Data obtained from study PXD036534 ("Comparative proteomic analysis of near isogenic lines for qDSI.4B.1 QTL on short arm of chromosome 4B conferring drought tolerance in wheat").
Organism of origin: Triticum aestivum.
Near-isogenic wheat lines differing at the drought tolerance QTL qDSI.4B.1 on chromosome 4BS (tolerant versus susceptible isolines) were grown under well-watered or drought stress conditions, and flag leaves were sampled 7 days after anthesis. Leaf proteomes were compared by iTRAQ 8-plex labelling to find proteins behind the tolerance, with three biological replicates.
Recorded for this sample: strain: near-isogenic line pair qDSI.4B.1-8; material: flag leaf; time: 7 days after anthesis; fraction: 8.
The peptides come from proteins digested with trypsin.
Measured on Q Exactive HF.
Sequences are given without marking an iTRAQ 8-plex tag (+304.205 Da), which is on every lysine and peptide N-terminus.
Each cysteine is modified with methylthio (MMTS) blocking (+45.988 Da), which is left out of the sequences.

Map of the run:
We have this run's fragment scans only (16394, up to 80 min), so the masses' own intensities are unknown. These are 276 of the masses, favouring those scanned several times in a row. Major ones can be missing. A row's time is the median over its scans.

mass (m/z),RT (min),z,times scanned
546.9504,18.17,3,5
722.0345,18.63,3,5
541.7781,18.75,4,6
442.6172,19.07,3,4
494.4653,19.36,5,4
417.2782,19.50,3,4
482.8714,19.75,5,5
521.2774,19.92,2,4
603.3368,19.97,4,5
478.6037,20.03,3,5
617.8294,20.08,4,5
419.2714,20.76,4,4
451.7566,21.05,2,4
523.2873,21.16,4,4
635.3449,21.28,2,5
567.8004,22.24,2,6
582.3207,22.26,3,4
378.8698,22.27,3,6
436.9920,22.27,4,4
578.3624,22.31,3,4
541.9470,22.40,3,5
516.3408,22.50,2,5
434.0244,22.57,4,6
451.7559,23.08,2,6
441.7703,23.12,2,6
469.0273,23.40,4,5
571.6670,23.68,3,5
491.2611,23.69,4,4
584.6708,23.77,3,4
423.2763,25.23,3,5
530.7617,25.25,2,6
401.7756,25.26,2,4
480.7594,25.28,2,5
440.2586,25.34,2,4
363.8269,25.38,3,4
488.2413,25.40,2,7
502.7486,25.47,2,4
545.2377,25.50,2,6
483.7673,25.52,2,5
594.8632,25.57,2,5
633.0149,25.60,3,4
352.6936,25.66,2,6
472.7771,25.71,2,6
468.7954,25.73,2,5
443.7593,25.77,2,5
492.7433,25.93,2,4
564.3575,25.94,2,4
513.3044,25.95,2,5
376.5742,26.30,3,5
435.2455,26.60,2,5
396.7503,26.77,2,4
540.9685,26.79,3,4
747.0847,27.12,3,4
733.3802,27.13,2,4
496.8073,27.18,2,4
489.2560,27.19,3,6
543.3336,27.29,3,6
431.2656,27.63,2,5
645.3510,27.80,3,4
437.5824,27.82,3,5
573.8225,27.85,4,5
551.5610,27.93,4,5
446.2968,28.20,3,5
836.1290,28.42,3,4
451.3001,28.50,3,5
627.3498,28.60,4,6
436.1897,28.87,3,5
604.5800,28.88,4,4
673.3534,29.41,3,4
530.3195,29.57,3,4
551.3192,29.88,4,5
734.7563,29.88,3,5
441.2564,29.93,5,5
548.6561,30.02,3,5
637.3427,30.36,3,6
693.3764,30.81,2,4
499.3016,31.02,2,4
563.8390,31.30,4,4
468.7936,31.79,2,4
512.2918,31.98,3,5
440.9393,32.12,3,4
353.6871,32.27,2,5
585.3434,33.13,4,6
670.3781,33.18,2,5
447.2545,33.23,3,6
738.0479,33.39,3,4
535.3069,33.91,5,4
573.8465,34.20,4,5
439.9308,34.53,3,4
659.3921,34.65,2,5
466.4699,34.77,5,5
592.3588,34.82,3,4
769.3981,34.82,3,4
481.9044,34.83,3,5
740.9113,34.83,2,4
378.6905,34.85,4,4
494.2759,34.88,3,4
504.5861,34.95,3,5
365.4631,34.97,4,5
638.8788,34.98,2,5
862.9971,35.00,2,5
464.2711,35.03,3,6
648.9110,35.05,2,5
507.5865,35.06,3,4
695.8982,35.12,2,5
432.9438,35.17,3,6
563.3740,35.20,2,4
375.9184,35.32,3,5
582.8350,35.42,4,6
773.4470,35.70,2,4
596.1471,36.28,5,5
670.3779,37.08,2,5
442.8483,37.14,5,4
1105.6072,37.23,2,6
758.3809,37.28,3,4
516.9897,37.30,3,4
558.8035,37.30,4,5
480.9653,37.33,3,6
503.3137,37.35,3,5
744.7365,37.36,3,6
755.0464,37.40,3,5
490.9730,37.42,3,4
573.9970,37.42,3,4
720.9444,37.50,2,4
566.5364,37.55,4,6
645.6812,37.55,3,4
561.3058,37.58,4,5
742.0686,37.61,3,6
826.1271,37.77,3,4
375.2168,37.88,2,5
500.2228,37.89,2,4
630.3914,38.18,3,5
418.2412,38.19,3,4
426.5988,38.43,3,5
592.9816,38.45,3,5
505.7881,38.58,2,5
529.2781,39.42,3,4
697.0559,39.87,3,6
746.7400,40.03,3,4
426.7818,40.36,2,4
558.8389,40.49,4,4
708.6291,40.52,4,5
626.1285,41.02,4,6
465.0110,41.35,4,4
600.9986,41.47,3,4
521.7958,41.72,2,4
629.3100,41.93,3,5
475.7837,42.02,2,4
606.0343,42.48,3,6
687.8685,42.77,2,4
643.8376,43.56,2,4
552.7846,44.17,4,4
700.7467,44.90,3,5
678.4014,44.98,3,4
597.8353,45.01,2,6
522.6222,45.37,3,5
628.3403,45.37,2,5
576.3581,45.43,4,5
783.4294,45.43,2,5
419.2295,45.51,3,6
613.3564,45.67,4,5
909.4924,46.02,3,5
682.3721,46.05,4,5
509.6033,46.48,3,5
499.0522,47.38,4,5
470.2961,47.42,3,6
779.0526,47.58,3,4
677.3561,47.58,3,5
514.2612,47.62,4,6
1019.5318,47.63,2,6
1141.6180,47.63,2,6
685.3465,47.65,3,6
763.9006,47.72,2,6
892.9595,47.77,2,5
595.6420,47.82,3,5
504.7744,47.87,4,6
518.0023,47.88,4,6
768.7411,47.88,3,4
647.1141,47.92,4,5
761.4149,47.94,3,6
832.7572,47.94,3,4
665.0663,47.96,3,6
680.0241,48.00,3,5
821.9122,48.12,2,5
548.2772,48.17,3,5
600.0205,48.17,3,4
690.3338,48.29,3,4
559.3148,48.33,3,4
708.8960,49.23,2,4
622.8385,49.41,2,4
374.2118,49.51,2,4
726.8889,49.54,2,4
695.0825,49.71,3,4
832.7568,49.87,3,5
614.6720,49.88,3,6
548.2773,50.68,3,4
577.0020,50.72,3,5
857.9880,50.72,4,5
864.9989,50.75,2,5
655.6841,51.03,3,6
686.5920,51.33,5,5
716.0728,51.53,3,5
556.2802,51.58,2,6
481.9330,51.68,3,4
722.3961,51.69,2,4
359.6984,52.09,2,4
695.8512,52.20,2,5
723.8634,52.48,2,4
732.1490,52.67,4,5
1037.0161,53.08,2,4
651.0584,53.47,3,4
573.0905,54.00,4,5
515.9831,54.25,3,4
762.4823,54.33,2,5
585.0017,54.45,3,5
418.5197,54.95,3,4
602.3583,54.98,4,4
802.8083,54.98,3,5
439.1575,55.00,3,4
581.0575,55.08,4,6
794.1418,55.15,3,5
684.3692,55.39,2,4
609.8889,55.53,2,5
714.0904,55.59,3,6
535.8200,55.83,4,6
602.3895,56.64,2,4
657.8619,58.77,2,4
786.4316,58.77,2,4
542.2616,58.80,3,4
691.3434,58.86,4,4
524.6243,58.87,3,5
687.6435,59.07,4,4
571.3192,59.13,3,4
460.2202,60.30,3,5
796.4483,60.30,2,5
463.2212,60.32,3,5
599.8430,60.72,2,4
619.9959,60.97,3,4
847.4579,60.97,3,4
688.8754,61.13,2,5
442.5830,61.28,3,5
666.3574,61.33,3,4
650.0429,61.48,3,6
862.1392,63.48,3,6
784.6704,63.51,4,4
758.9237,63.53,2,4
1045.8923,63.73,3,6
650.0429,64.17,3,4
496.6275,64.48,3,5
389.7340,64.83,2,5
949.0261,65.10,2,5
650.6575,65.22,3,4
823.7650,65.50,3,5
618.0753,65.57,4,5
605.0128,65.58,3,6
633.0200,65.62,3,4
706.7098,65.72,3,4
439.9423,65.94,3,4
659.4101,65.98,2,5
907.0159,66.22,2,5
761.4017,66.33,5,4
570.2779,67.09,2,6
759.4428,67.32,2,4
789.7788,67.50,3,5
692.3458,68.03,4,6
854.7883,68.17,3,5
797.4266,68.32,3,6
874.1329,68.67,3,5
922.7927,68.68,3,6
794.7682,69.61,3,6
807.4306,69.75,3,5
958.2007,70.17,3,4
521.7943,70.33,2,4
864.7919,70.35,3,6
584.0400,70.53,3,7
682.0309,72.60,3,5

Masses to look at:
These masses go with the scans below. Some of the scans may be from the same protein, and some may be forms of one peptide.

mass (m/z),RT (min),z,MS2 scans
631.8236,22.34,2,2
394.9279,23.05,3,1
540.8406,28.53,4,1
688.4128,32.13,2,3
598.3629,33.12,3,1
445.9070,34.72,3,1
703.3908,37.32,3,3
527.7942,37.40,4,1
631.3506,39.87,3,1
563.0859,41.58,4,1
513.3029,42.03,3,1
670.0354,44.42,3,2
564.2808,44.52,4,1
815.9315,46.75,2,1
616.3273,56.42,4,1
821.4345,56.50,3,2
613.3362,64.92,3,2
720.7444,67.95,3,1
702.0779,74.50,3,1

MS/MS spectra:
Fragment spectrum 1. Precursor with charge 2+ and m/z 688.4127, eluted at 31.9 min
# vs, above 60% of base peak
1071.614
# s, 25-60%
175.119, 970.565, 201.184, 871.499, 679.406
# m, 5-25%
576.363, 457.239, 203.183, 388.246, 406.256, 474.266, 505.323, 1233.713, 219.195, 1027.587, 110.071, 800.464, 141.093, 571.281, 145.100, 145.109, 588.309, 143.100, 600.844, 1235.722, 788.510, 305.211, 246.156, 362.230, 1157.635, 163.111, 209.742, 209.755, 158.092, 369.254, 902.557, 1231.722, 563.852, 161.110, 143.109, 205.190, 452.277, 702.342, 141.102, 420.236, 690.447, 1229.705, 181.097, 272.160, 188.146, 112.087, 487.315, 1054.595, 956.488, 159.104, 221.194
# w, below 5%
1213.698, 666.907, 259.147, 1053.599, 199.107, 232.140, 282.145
Candidates, best first:
- TVAIVNPTTR [99%]
Annotated peaks: immonium R-NH3 at 112.087, y1-NH3 at 158.092, y1 at 175.119, tag ion at 305.211, b1 at 406.256, y4-NH3 at 457.239, y4 at 474.266, b2-H2O at 487.315, b2 at 505.323, y5-NH3 at 571.281, b3 at 576.363, y5 at 588.309, parent-H2O(2+) at 679.406, b5 at 788.510, y7 at 800.464, y8 at 871.499, b6 at 902.557, y9 at 970.565

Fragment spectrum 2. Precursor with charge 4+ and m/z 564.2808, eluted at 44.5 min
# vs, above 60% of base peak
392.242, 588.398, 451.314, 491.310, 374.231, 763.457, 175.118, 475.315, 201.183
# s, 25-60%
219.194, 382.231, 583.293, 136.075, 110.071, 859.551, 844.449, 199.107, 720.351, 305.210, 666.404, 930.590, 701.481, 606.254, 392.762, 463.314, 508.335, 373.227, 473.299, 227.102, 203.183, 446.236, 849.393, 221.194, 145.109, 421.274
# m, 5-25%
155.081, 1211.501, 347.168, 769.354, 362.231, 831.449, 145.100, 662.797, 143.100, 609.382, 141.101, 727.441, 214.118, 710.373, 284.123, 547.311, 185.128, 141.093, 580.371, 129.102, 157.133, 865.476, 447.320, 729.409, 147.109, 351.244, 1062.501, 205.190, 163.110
Candidates, best first:
- SVPEGGVICNVEHHVGDR [99%]
Annotated peaks: immonium H at 110.071, y1 at 175.118, internal-GGV at 214.118, internal-PEG at 284.123, tag ion at 305.210, y3 at 347.168, b1 at 392.242, y4 at 446.236, a2 at 463.314, b2-H2O at 473.299, b2 at 491.310, y5 at 583.293, y10(2+) at 606.254, y11(2+) at 662.797, y6 at 720.351, y14(2+) at 769.354, b6 at 831.449, y7 at 849.393, y9 at 1062.501, y10 at 1211.501

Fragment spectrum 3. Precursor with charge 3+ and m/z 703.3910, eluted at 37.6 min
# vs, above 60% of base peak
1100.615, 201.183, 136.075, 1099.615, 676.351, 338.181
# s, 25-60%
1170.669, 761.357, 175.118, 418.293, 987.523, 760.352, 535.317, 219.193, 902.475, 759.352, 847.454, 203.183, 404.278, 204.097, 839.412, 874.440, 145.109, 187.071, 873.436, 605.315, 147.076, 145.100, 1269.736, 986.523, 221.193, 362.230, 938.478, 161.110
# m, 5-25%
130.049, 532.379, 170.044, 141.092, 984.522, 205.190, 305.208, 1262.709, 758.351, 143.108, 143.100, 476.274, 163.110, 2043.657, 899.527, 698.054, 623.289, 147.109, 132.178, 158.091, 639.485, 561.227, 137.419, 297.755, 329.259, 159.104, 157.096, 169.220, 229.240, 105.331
Candidates, best first:
- GNEAYVASIKEYR [99%]
Annotated peaks: immonium Y at 136.075, y1-NH3 at 158.091, y1 at 175.118, tag ion at 305.208, y2 at 338.181, b1 at 362.230, b2 at 476.274, b3 at 605.315, b4 at 676.351, b5 at 839.412, y4 at 899.527, b6 at 938.478, y7 at 1170.669, y8 at 1269.736

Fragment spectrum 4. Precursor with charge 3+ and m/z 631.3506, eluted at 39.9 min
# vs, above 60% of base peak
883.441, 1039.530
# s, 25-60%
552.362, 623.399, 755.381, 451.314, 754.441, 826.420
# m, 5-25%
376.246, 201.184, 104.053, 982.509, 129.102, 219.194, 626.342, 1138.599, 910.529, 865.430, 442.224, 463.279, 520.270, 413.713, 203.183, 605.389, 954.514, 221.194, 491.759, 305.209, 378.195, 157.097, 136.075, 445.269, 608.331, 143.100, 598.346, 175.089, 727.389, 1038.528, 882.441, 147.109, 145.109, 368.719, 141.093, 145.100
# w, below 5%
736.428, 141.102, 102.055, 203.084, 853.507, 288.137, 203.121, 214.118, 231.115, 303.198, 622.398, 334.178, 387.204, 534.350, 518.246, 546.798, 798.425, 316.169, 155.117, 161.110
Candidates, best first:
- ASYEAGVGVMATK [99%]
Annotated peaks: immonium E at 102.055, immonium M at 104.053, internal-GV-CO at 129.102, immonium Y at 136.075, internal-GV at 157.097, internal-MA-CO at 175.089, internal-MA at 203.084, internal-VM-CO at 203.121, internal-GVG at 214.118, internal-VM at 231.115, internal-GVM at 288.137, y3-H2O(2+) at 303.198, tag ion at 305.209, y4-H2O(2+) at 368.719, b1 at 376.246, internal-VGVM at 387.204, b2-H2O at 445.269, y1 at 451.314, b2 at 463.279, y2-H2O at 534.350, y2 at 552.362, a3 at 598.346, y3-H2O at 605.389, b3-H2O at 608.331, y3 at 623.399, b3 at 626.342, a4 at 727.389, y4-H2O at 736.428, y4 at 754.441, b4 at 755.381, a5 at 798.425, b5 at 826.420, y5 at 853.507, b6-H2O at 865.430, b6 at 883.441, y6 at 910.529, a7 at 954.514, b7 at 982.509, b8 at 1039.530, b9 at 1138.599

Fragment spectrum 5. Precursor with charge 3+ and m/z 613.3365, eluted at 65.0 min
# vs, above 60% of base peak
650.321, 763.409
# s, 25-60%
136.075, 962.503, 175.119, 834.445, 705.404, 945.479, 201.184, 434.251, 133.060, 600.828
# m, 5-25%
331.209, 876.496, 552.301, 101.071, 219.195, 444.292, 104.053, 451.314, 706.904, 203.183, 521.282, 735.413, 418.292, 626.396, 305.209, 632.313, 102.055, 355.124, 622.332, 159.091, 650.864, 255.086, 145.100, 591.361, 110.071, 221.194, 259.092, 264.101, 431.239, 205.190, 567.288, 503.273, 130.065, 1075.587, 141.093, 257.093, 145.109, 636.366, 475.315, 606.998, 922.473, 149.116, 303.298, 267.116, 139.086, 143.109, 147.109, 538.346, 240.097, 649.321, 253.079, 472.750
Candidates, best first:
- ESELIQENFLGVR [99%]
Annotated peaks: immonium Q at 101.071, immonium E at 102.055, y1 at 175.119, y3 at 331.209, b1 at 434.251, y4 at 444.292, y8-H2O(2+) at 472.750, b2-H2O at 503.273, b2 at 521.282, y5 at 591.361, a3 at 622.332, b3-H2O at 632.313, b3 at 650.321, y6 at 705.404, a4 at 735.413, b4 at 763.409, y7 at 834.445, b5 at 876.496, y8-NH3 at 945.479, y8 at 962.503, y9 at 1075.587

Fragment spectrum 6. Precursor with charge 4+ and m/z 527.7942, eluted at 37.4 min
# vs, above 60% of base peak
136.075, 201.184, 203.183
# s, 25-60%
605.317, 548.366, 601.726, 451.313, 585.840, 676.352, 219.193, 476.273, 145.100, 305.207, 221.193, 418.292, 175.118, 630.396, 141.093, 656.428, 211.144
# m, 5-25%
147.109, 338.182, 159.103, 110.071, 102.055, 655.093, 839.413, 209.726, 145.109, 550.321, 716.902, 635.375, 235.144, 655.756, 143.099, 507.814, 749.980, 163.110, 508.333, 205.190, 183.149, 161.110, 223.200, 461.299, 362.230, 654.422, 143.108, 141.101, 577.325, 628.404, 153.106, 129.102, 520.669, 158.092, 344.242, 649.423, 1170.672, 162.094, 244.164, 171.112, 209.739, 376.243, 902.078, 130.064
Same neutral mass as scan 3, at another charge and at about the same time. Recurring here: that scan's b1, b2, b3, b4, b5, y1, y2 and y7.
Candidates, best first:
- GNEAYVASIKEYR [99%]
Annotated peaks: immonium E at 102.055, immonium Y at 136.075, y1-NH3 at 158.092, y1 at 175.118, y2 at 338.182, b1 at 362.230, b2 at 476.273, y6(2+) at 550.321, a3 at 577.325, y7(2+) at 585.840, b3 at 605.317, y8(2+) at 635.375, b4 at 676.352, y9(2+) at 716.902, b5 at 839.413, y7 at 1170.672

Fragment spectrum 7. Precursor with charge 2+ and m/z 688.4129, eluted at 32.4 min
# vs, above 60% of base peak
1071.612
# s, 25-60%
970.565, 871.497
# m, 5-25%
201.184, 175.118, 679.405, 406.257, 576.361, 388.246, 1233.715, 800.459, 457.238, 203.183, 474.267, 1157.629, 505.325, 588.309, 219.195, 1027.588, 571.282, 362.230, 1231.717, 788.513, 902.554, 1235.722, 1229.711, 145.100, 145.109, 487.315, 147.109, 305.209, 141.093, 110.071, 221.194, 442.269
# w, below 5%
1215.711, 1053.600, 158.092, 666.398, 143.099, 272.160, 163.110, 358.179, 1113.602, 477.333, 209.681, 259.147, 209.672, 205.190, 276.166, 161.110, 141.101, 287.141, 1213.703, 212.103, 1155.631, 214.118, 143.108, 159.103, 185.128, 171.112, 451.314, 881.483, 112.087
The same precursor as scan 1. The peaks in common include that scan's b5, b6, y1, y4, y5, y7, y8 and y9.
Candidates, best first:
- TVAIVNPTTR [99%]
Annotated peaks: immonium R-NH3 at 112.087, y1-NH3 at 158.092, internal-VA at 171.112, y1 at 175.118, internal-AI at 185.128, internal-NP at 212.103, internal-VN at 214.118, y2 at 276.166, tag ion at 305.209, b1 at 406.257, y4-NH3 at 457.238, y4 at 474.267, a2 at 477.333, b2-H2O at 487.315, b2 at 505.325, y5-NH3 at 571.282, b3 at 576.361, y5 at 588.309, parent-H2O(2+) at 679.405, b5 at 788.513, y7 at 800.459, y8 at 871.497, b6 at 902.554, y9 at 970.565

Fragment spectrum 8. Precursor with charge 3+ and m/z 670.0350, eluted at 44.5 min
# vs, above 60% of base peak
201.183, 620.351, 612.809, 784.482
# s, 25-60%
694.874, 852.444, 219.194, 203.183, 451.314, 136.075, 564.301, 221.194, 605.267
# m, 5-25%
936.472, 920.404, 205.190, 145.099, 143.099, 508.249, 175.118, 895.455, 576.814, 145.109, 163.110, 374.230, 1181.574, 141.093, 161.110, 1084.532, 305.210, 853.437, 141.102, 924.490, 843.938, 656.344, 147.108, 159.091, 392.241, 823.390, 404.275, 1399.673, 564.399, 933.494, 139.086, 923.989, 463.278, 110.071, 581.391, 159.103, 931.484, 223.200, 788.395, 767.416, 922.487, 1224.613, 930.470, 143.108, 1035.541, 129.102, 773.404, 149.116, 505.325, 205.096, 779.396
Candidates, best first:
- SLDFGERN(deam)GYLK [99%]
Annotated peaks: immonium Y at 136.075, tag ion at 305.210, b1 at 392.241, y1 at 451.314, b2 at 505.325, y2 at 564.399, b8(2+) at 612.809, b3 at 620.351, y9(2+) at 694.874, b4 at 767.416, b11(2+) at 779.396, y4 at 784.482, b8 at 1224.613

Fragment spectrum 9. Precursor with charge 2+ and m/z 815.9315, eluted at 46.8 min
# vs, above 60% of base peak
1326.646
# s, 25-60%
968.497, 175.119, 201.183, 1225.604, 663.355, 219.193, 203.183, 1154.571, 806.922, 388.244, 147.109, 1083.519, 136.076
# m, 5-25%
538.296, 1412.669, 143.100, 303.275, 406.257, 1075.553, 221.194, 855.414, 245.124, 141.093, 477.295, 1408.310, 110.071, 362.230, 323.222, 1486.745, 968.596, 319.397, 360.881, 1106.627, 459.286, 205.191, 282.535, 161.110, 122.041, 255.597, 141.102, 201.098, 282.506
Candidates, best first:
- TAADITSEYLSR [99%]
Annotated peaks: immonium Y at 136.076, y1 at 175.119, y2-NH3 at 245.124, b1 at 406.257, b2-H2O at 459.286, b2 at 477.295, y4 at 538.296, b4 at 663.355, parent-H2O(2+) at 806.922, y7 at 855.414, y8 at 968.497, b8-H2O at 1075.553, y9 at 1083.519, y10 at 1154.571, y11 at 1225.604

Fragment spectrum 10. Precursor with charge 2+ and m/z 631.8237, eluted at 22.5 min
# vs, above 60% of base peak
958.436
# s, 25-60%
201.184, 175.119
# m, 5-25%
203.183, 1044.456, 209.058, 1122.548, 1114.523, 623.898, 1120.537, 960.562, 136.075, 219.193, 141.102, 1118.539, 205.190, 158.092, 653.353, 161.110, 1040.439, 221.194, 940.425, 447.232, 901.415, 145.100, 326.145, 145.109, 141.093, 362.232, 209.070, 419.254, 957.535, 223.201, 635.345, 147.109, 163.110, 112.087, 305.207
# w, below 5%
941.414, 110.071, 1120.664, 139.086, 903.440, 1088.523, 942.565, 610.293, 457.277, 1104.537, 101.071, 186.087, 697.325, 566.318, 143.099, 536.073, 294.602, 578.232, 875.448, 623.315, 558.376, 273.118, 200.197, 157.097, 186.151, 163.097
Candidates, best first:
- GGFSYSGQR [99%]
Annotated peaks: immonium Q at 101.071, immonium R-NH3 at 112.087, immonium Y at 136.075, y1-NH3 at 158.092, y1 at 175.119, internal-SGQ at 273.118, b1 at 362.232, b2 at 419.254, y4 at 447.232, b3 at 566.318, y5 at 610.293, parent-NH3(2+) at 623.315, b4-H2O at 635.345, b4 at 653.353, y6 at 697.325, a6 at 875.448, y8 at 901.415, b6 at 903.440, b8 at 1088.523

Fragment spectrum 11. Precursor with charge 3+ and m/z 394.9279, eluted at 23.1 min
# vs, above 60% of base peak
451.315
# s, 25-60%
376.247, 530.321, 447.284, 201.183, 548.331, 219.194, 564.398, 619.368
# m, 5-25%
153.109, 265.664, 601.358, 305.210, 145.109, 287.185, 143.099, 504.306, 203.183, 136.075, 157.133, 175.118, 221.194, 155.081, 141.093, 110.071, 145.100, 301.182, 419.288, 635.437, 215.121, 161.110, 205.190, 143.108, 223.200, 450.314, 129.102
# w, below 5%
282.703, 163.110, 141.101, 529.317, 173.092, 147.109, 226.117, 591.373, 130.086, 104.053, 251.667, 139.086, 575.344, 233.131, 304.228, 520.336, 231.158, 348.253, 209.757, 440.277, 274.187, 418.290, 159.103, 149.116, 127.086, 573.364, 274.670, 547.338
Candidates, best first: no reliable match

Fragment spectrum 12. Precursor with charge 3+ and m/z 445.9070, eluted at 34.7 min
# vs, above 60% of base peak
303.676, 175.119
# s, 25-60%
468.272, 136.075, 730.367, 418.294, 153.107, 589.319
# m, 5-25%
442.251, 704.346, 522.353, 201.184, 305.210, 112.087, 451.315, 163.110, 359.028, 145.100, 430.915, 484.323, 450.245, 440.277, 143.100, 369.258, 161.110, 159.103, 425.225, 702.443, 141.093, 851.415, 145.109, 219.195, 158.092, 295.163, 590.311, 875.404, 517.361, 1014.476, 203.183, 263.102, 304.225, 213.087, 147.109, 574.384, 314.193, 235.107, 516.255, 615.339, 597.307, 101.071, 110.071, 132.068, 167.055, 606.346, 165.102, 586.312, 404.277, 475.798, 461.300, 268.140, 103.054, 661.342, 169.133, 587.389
Candidates, best first:
- YFDFQRR [95%]
Annotated peaks: immonium Q at 101.071, immonium R-NH3 at 112.087, immonium Y at 136.075, y1-NH3 at 158.092, y1 at 175.119, internal-FD-CO at 235.107, internal-FD at 263.102, y4-NH3(2+) at 295.163, y4(2+) at 303.676, tag ion at 305.210, y2-NH3 at 314.193, a1 at 440.277, y3-NH3 at 442.251, b1 at 468.272, y4-NH3 at 589.319, y4 at 606.346, b2 at 615.339, y5-NH3 at 704.346, b3 at 730.367, y6-NH3 at 851.415

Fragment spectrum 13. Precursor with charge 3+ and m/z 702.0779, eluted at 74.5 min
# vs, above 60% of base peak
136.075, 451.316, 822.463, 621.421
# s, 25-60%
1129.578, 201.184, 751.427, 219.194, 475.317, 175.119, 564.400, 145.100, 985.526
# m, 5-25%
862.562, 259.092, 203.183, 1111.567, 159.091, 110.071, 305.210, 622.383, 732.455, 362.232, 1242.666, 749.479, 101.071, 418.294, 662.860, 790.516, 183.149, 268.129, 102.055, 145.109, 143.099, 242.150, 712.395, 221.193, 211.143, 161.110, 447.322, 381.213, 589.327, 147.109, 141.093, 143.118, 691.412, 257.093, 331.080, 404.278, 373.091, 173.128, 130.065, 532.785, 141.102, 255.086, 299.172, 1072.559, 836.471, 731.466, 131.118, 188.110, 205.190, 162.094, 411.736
Candidates, best first:
- GIFEAYSGILQGIK [99%]
Annotated peaks: immonium Q at 101.071, immonium E at 102.055, immonium Y at 136.075, internal-LQ at 242.150, internal-LQG at 299.172, tag ion at 305.210, b1 at 362.232, a2 at 447.322, y1 at 451.316, b2 at 475.317, y2 at 564.400, y3 at 621.421, b3 at 622.383, y4-H2O at 731.466, y4-NH3 at 732.455, y4 at 749.479, b4 at 751.427, b5 at 822.463, y5 at 862.562, b6 at 985.526, b7 at 1072.559, b8-H2O at 1111.567, b8 at 1129.578, b9 at 1242.666

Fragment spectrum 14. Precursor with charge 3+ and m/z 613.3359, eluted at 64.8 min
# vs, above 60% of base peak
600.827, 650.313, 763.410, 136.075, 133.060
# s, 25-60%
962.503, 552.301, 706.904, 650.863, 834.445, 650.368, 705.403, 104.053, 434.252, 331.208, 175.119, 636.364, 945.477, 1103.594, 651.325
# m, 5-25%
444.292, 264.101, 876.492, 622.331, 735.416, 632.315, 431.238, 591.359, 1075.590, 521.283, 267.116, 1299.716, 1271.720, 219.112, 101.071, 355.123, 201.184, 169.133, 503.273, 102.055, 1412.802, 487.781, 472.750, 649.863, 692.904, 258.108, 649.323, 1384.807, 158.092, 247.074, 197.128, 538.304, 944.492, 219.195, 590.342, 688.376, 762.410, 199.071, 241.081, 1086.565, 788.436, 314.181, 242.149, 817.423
Same precursor as scan 5 and at about the same time. Recurring here: that scan's y1, y3, y4, y5, y6, y7, y8 and y9.
Candidates, best first:
- ESELIQENFLGVR [99%]
Annotated peaks: immonium Q at 101.071, immonium E at 102.055, y1-NH3 at 158.092, y1 at 175.119, y3-NH3 at 314.181, y3 at 331.208, b1 at 434.252, y4 at 444.292, y8-H2O(2+) at 472.750, b2-H2O at 503.273, b2 at 521.283, y5 at 591.359, a3 at 622.331, b3-H2O at 632.315, y6-NH3 at 688.376, y6 at 705.403, a4 at 735.416, b4 at 763.410, y7-NH3 at 817.423, y7 at 834.445, b5 at 876.492, y8-H2O at 944.492, y8-NH3 at 945.477, y8 at 962.503, y9 at 1075.590

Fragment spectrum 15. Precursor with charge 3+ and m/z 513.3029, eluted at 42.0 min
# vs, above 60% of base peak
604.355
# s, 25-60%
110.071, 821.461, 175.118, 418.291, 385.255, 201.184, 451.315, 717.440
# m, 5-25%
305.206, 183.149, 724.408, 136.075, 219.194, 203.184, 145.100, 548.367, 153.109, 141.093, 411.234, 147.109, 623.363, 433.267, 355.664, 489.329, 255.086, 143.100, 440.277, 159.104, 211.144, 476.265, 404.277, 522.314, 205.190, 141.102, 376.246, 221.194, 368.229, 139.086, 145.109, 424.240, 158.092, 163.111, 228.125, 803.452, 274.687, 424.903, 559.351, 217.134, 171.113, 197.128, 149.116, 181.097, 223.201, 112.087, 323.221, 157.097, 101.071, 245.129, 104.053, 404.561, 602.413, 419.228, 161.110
Candidates, best first:
- LADLPTTHPIR [99%]
Annotated peaks: immonium H at 110.071, immonium R-NH3 at 112.087, y1-NH3 at 158.092, y1 at 175.118, internal-LP-CO at 183.149, internal-LP at 211.144, y3-NH3 at 368.229, y3 at 385.255, y7(2+) at 411.234, b1 at 418.291, b2 at 489.329, y4 at 522.314, b3 at 604.355, y5 at 623.363, b4 at 717.440, y6 at 724.408, y7-H2O at 803.452, y7 at 821.461

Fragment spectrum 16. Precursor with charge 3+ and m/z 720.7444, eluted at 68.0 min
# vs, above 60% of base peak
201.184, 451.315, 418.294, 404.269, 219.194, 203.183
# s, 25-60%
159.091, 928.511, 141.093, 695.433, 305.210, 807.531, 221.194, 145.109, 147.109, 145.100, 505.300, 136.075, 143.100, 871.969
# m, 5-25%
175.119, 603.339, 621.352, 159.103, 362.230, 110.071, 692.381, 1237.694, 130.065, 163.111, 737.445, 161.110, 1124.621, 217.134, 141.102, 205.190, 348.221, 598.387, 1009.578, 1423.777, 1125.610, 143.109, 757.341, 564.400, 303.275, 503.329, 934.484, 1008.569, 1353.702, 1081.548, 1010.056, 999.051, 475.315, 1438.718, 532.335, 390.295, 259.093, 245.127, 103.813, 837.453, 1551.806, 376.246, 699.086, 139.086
Candidates, best first:
- IATFWIDSDSRLK [99%]
Annotated peaks: immonium W at 159.091, tag ion at 305.210, a1 at 390.295, y4(2+) at 404.269, b1 at 418.294, y1 at 451.315, y6(2+) at 505.300, y2 at 564.400, b4 at 737.445, y4 at 807.531, y12(2+) at 871.969, y6 at 1009.578, y7 at 1124.621, y8 at 1237.694, b9 at 1353.702, y9 at 1423.777

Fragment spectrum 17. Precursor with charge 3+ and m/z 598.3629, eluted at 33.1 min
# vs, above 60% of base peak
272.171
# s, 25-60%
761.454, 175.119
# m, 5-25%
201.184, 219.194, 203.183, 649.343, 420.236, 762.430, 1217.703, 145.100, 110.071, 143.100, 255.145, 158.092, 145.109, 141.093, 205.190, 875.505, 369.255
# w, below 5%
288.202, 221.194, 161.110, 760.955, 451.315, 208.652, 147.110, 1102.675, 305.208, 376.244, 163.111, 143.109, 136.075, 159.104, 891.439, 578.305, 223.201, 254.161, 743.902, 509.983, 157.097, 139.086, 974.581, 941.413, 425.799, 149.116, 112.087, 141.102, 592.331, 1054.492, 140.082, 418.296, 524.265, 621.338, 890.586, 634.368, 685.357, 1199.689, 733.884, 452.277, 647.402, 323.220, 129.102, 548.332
Candidates, best first:
- DTGALLVKDPR [99%]
Annotated peaks: immonium R-NH3 at 112.087, y1-NH3 at 158.092, y1 at 175.119, y2-H2O at 254.161, y2-NH3 at 255.145, y2 at 272.171, b1 at 420.236, internal-KD at 548.332, b3 at 578.305, internal-VKD at 647.402, b4 at 649.343, b9(2+) at 761.454, b5 at 762.430, b6 at 875.505, b7 at 974.581

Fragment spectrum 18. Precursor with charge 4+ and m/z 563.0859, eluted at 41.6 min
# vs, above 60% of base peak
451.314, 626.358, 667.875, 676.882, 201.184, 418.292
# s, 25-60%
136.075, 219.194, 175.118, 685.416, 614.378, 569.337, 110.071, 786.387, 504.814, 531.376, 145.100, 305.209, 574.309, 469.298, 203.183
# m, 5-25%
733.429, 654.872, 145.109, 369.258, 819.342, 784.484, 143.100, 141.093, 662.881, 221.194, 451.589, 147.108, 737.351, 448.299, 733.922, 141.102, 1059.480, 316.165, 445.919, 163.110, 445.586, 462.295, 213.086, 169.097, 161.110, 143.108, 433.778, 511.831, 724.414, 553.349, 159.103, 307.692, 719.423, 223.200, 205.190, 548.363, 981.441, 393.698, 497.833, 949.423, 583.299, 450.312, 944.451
Candidates, best first:
- KEAAENTLVAYK [99%]
Annotated peaks: immonium Y at 136.075, tag ion at 305.209, y2(2+) at 307.692, b1(2+) at 369.258, b2(2+) at 433.778, y1 at 451.314, b3(2+) at 469.298, b4(2+) at 504.814, b5(2+) at 569.337, y2 at 614.378, b6(2+) at 626.358, b7-H2O(2+) at 667.875, b7(2+) at 676.882, y3 at 685.416, b8-H2O(2+) at 724.414, b8(2+) at 733.429, y4 at 784.484

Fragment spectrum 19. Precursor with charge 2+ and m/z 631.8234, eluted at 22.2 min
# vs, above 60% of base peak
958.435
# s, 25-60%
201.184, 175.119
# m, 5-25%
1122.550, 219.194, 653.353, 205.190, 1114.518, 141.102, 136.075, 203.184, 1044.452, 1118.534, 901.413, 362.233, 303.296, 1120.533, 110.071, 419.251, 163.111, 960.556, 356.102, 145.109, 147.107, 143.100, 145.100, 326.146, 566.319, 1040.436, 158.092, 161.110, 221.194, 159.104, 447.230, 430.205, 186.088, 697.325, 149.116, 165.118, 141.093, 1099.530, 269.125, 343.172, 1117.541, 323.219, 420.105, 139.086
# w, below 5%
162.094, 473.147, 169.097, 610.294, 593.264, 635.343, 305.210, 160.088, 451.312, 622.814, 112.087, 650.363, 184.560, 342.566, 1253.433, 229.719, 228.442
Same precursor as scan 10 and at about the same time. Recurring here: that scan's b2, b3, b4, y1, y4, y5, y6 and y8.
Candidates, best first:
- GGFSYSGQR [99%]
Annotated peaks: immonium R-NH3 at 112.087, immonium Y at 136.075, y1-NH3 at 158.092, y1 at 175.119, tag ion at 305.210, y3-NH3 at 343.172, b1 at 362.233, b2 at 419.251, y4-NH3 at 430.205, y4 at 447.230, b3 at 566.319, y5-NH3 at 593.264, y5 at 610.294, parent-H2O(2+) at 622.814, b4-H2O at 635.343, b4 at 653.353, y6 at 697.325, y8 at 901.413

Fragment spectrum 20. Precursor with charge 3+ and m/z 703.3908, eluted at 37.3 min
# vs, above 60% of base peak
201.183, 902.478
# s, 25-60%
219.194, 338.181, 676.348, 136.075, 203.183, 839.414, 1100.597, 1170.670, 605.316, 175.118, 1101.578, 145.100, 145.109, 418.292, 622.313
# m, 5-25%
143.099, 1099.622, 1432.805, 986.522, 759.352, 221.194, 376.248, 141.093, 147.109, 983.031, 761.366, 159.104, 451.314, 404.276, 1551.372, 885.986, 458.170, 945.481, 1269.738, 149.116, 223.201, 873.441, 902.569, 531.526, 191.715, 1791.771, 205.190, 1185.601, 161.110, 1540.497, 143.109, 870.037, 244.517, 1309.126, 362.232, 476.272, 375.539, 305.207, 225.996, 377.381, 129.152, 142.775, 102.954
The same precursor as scan 3 and at about the same time. Recurring here: scan 3's b2, b3, b4, b5, y1, y2, y7 and y8.
Candidates, best first:
- GNEAYVASIKEYR [99%]
Annotated peaks: immonium Y at 136.075, y1 at 175.118, y2 at 338.181, b1 at 362.232, b2 at 476.272, b3 at 605.316, b4 at 676.348, b5 at 839.414, b11(2+) at 885.986, y6 at 1099.622, y7 at 1170.670, y8 at 1269.738, y9 at 1432.805

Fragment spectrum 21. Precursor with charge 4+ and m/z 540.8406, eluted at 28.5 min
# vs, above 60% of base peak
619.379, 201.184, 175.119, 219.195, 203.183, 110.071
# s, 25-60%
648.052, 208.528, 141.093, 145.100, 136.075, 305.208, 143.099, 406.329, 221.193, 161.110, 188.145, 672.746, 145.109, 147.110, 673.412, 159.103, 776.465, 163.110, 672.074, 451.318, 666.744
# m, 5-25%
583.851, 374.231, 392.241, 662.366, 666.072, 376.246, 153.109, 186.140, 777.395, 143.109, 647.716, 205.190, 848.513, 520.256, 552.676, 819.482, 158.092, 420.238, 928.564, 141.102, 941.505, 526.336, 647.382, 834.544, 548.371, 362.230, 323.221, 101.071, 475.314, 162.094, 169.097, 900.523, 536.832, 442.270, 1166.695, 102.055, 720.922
Candidates, best first:
- SIGKGFQGGIKR [75%]
Annotated peaks: immonium Q at 101.071, y1-NH3 at 158.092, y1 at 175.119, b1 at 392.241, b5(2+) at 526.336, y10(3+) at 552.676, y8(2+) at 583.851, b9(2+) at 720.922, y5 at 834.544, y8 at 1166.695

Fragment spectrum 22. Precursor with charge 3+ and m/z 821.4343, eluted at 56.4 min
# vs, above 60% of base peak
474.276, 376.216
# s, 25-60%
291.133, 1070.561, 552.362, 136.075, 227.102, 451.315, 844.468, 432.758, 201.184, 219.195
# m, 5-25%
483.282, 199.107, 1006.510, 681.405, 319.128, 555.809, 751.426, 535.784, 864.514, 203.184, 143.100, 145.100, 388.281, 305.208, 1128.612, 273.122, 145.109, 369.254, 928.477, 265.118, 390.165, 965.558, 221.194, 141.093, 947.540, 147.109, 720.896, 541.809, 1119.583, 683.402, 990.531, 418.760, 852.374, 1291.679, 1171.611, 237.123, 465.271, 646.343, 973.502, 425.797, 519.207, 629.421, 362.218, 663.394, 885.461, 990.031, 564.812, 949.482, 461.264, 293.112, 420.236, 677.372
Candidates, best first:
- DSGIGSQGITNSINMMTK [99%]
Annotated peaks: tag ion at 305.208, b1 at 420.236, y1 at 451.315, y2 at 552.362, b4 at 677.372, y3 at 683.402, y5 at 928.477, b7 at 949.482, b8 at 1006.510, b9 at 1119.583

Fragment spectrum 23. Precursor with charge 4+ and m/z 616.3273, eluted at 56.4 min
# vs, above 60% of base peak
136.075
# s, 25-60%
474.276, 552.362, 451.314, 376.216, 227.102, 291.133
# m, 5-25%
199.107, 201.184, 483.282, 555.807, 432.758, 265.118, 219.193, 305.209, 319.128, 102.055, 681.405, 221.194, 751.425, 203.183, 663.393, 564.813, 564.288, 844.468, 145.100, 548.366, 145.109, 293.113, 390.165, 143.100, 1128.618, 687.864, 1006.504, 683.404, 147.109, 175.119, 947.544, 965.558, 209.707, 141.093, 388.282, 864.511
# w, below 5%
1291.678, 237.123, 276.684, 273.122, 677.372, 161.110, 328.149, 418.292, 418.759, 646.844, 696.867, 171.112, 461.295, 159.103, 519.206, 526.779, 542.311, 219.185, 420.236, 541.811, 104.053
Same neutral mass as scan 22, in a different charge state and at about the same time. Shared peaks include scan 22's b1, b4, b8, y1, y2 and y3.
Candidates, best first:
- DSGIGSQGITNSINMMTK [90%]
Annotated peaks: immonium M at 104.053, y2(2+) at 276.684, tag ion at 305.209, b1 at 420.236, y1 at 451.314, y2 at 552.362, b3 at 564.288, b4 at 677.372, y3 at 683.404, b8 at 1006.504

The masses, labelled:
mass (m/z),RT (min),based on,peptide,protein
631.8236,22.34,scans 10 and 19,GGFSYSGQR,GAPN
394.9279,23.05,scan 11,unknown,-
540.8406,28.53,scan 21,SIGKGFQGGIKR (uncertain),"Large ribosomal subunit protein uL3c (A0A9R1LA86), if the peptide is right"
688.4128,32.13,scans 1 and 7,TVAIVNPTTR,GAPN
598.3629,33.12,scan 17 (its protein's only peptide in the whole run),DTGALLVKDPR,Non-haem dioxygenase N-terminal domain-containing protein (A0A3B6NRD3) (rests on one peptide)
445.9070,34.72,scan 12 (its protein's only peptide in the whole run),YFDFQRR,"4-hydroxy-3-methylbut-2-en-1-yl diphosphate synthase (ferredoxin), chloroplastic (A0A3B6NP49) (rests on one peptide)"
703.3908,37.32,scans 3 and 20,GNEAYVASIKEYR,14-3-3 protein (L0GED8)
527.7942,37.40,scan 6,GNEAYVASIKEYR,14-3-3 protein (L0GED8)
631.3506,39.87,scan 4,ASYEAGVGVMATK,Large ribosomal subunit protein uL3c (A0A9R1LA86)
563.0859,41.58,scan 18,KEAAENTLVAYK,14-3-3 protein (L0GED8)
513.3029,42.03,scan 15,LADLPTTHPIR,14-3-3 protein (L0GED8)
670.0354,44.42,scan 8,SLDFGERN(deam)GYLK,Ribosomal protein L2 C-terminal domain-containing protein (A0A9R1GT35)
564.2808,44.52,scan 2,SVPEGGVICNVEHHVGDR,Ribosomal protein L2 C-terminal domain-containing protein (A0A9R1GT35)
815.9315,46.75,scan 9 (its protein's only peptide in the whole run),TAADITSEYLSR,GATA (rests on one peptide)
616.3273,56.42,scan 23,DSGIGSQGITNSINMMTK,GAPN
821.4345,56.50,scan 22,DSGIGSQGITNSINMMTK,GAPN
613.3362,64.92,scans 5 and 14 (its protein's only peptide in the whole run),ESELIQENFLGVR,isopentenyl-diphosphate Delta-isomerase (A0A9R1J8Q3) (rests on one peptide)
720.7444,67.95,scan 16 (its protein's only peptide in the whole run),IATFWIDSDSRLK,monodehydroascorbate reductase (NADH) (A0A9R1MKQ6) (rests on one peptide)
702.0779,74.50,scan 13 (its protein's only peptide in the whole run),GIFEAYSGILQGIK,Importin N-terminal domain-containing protein (A0A3B5ZP28) (rests on one peptide)

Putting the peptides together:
- Scans 1, 7, 10, 19, 22 and 23: 3 peptides of NADP-dependent glyceraldehyde-3-phosphate dehydrogenase (GAPN, Q8LK61). These scans cover residues 32-41, 289-297 and 463-480 of its 496 residues.
- Scans 2 and 8: 2 peptides of Ribosomal protein L2 C-terminal domain-containing protein (CFC21_052694, A0A9R1GT35). These scans cover residues 31-42 and 106-123 of its 261 residues.
- Scans 3, 6, 15, 18 and 20: 3 peptides of 14-3-3 protein (LOC123090846, L0GED8). These scans cover residues 80-92, 148-159 and 166-176 of its 261 residues.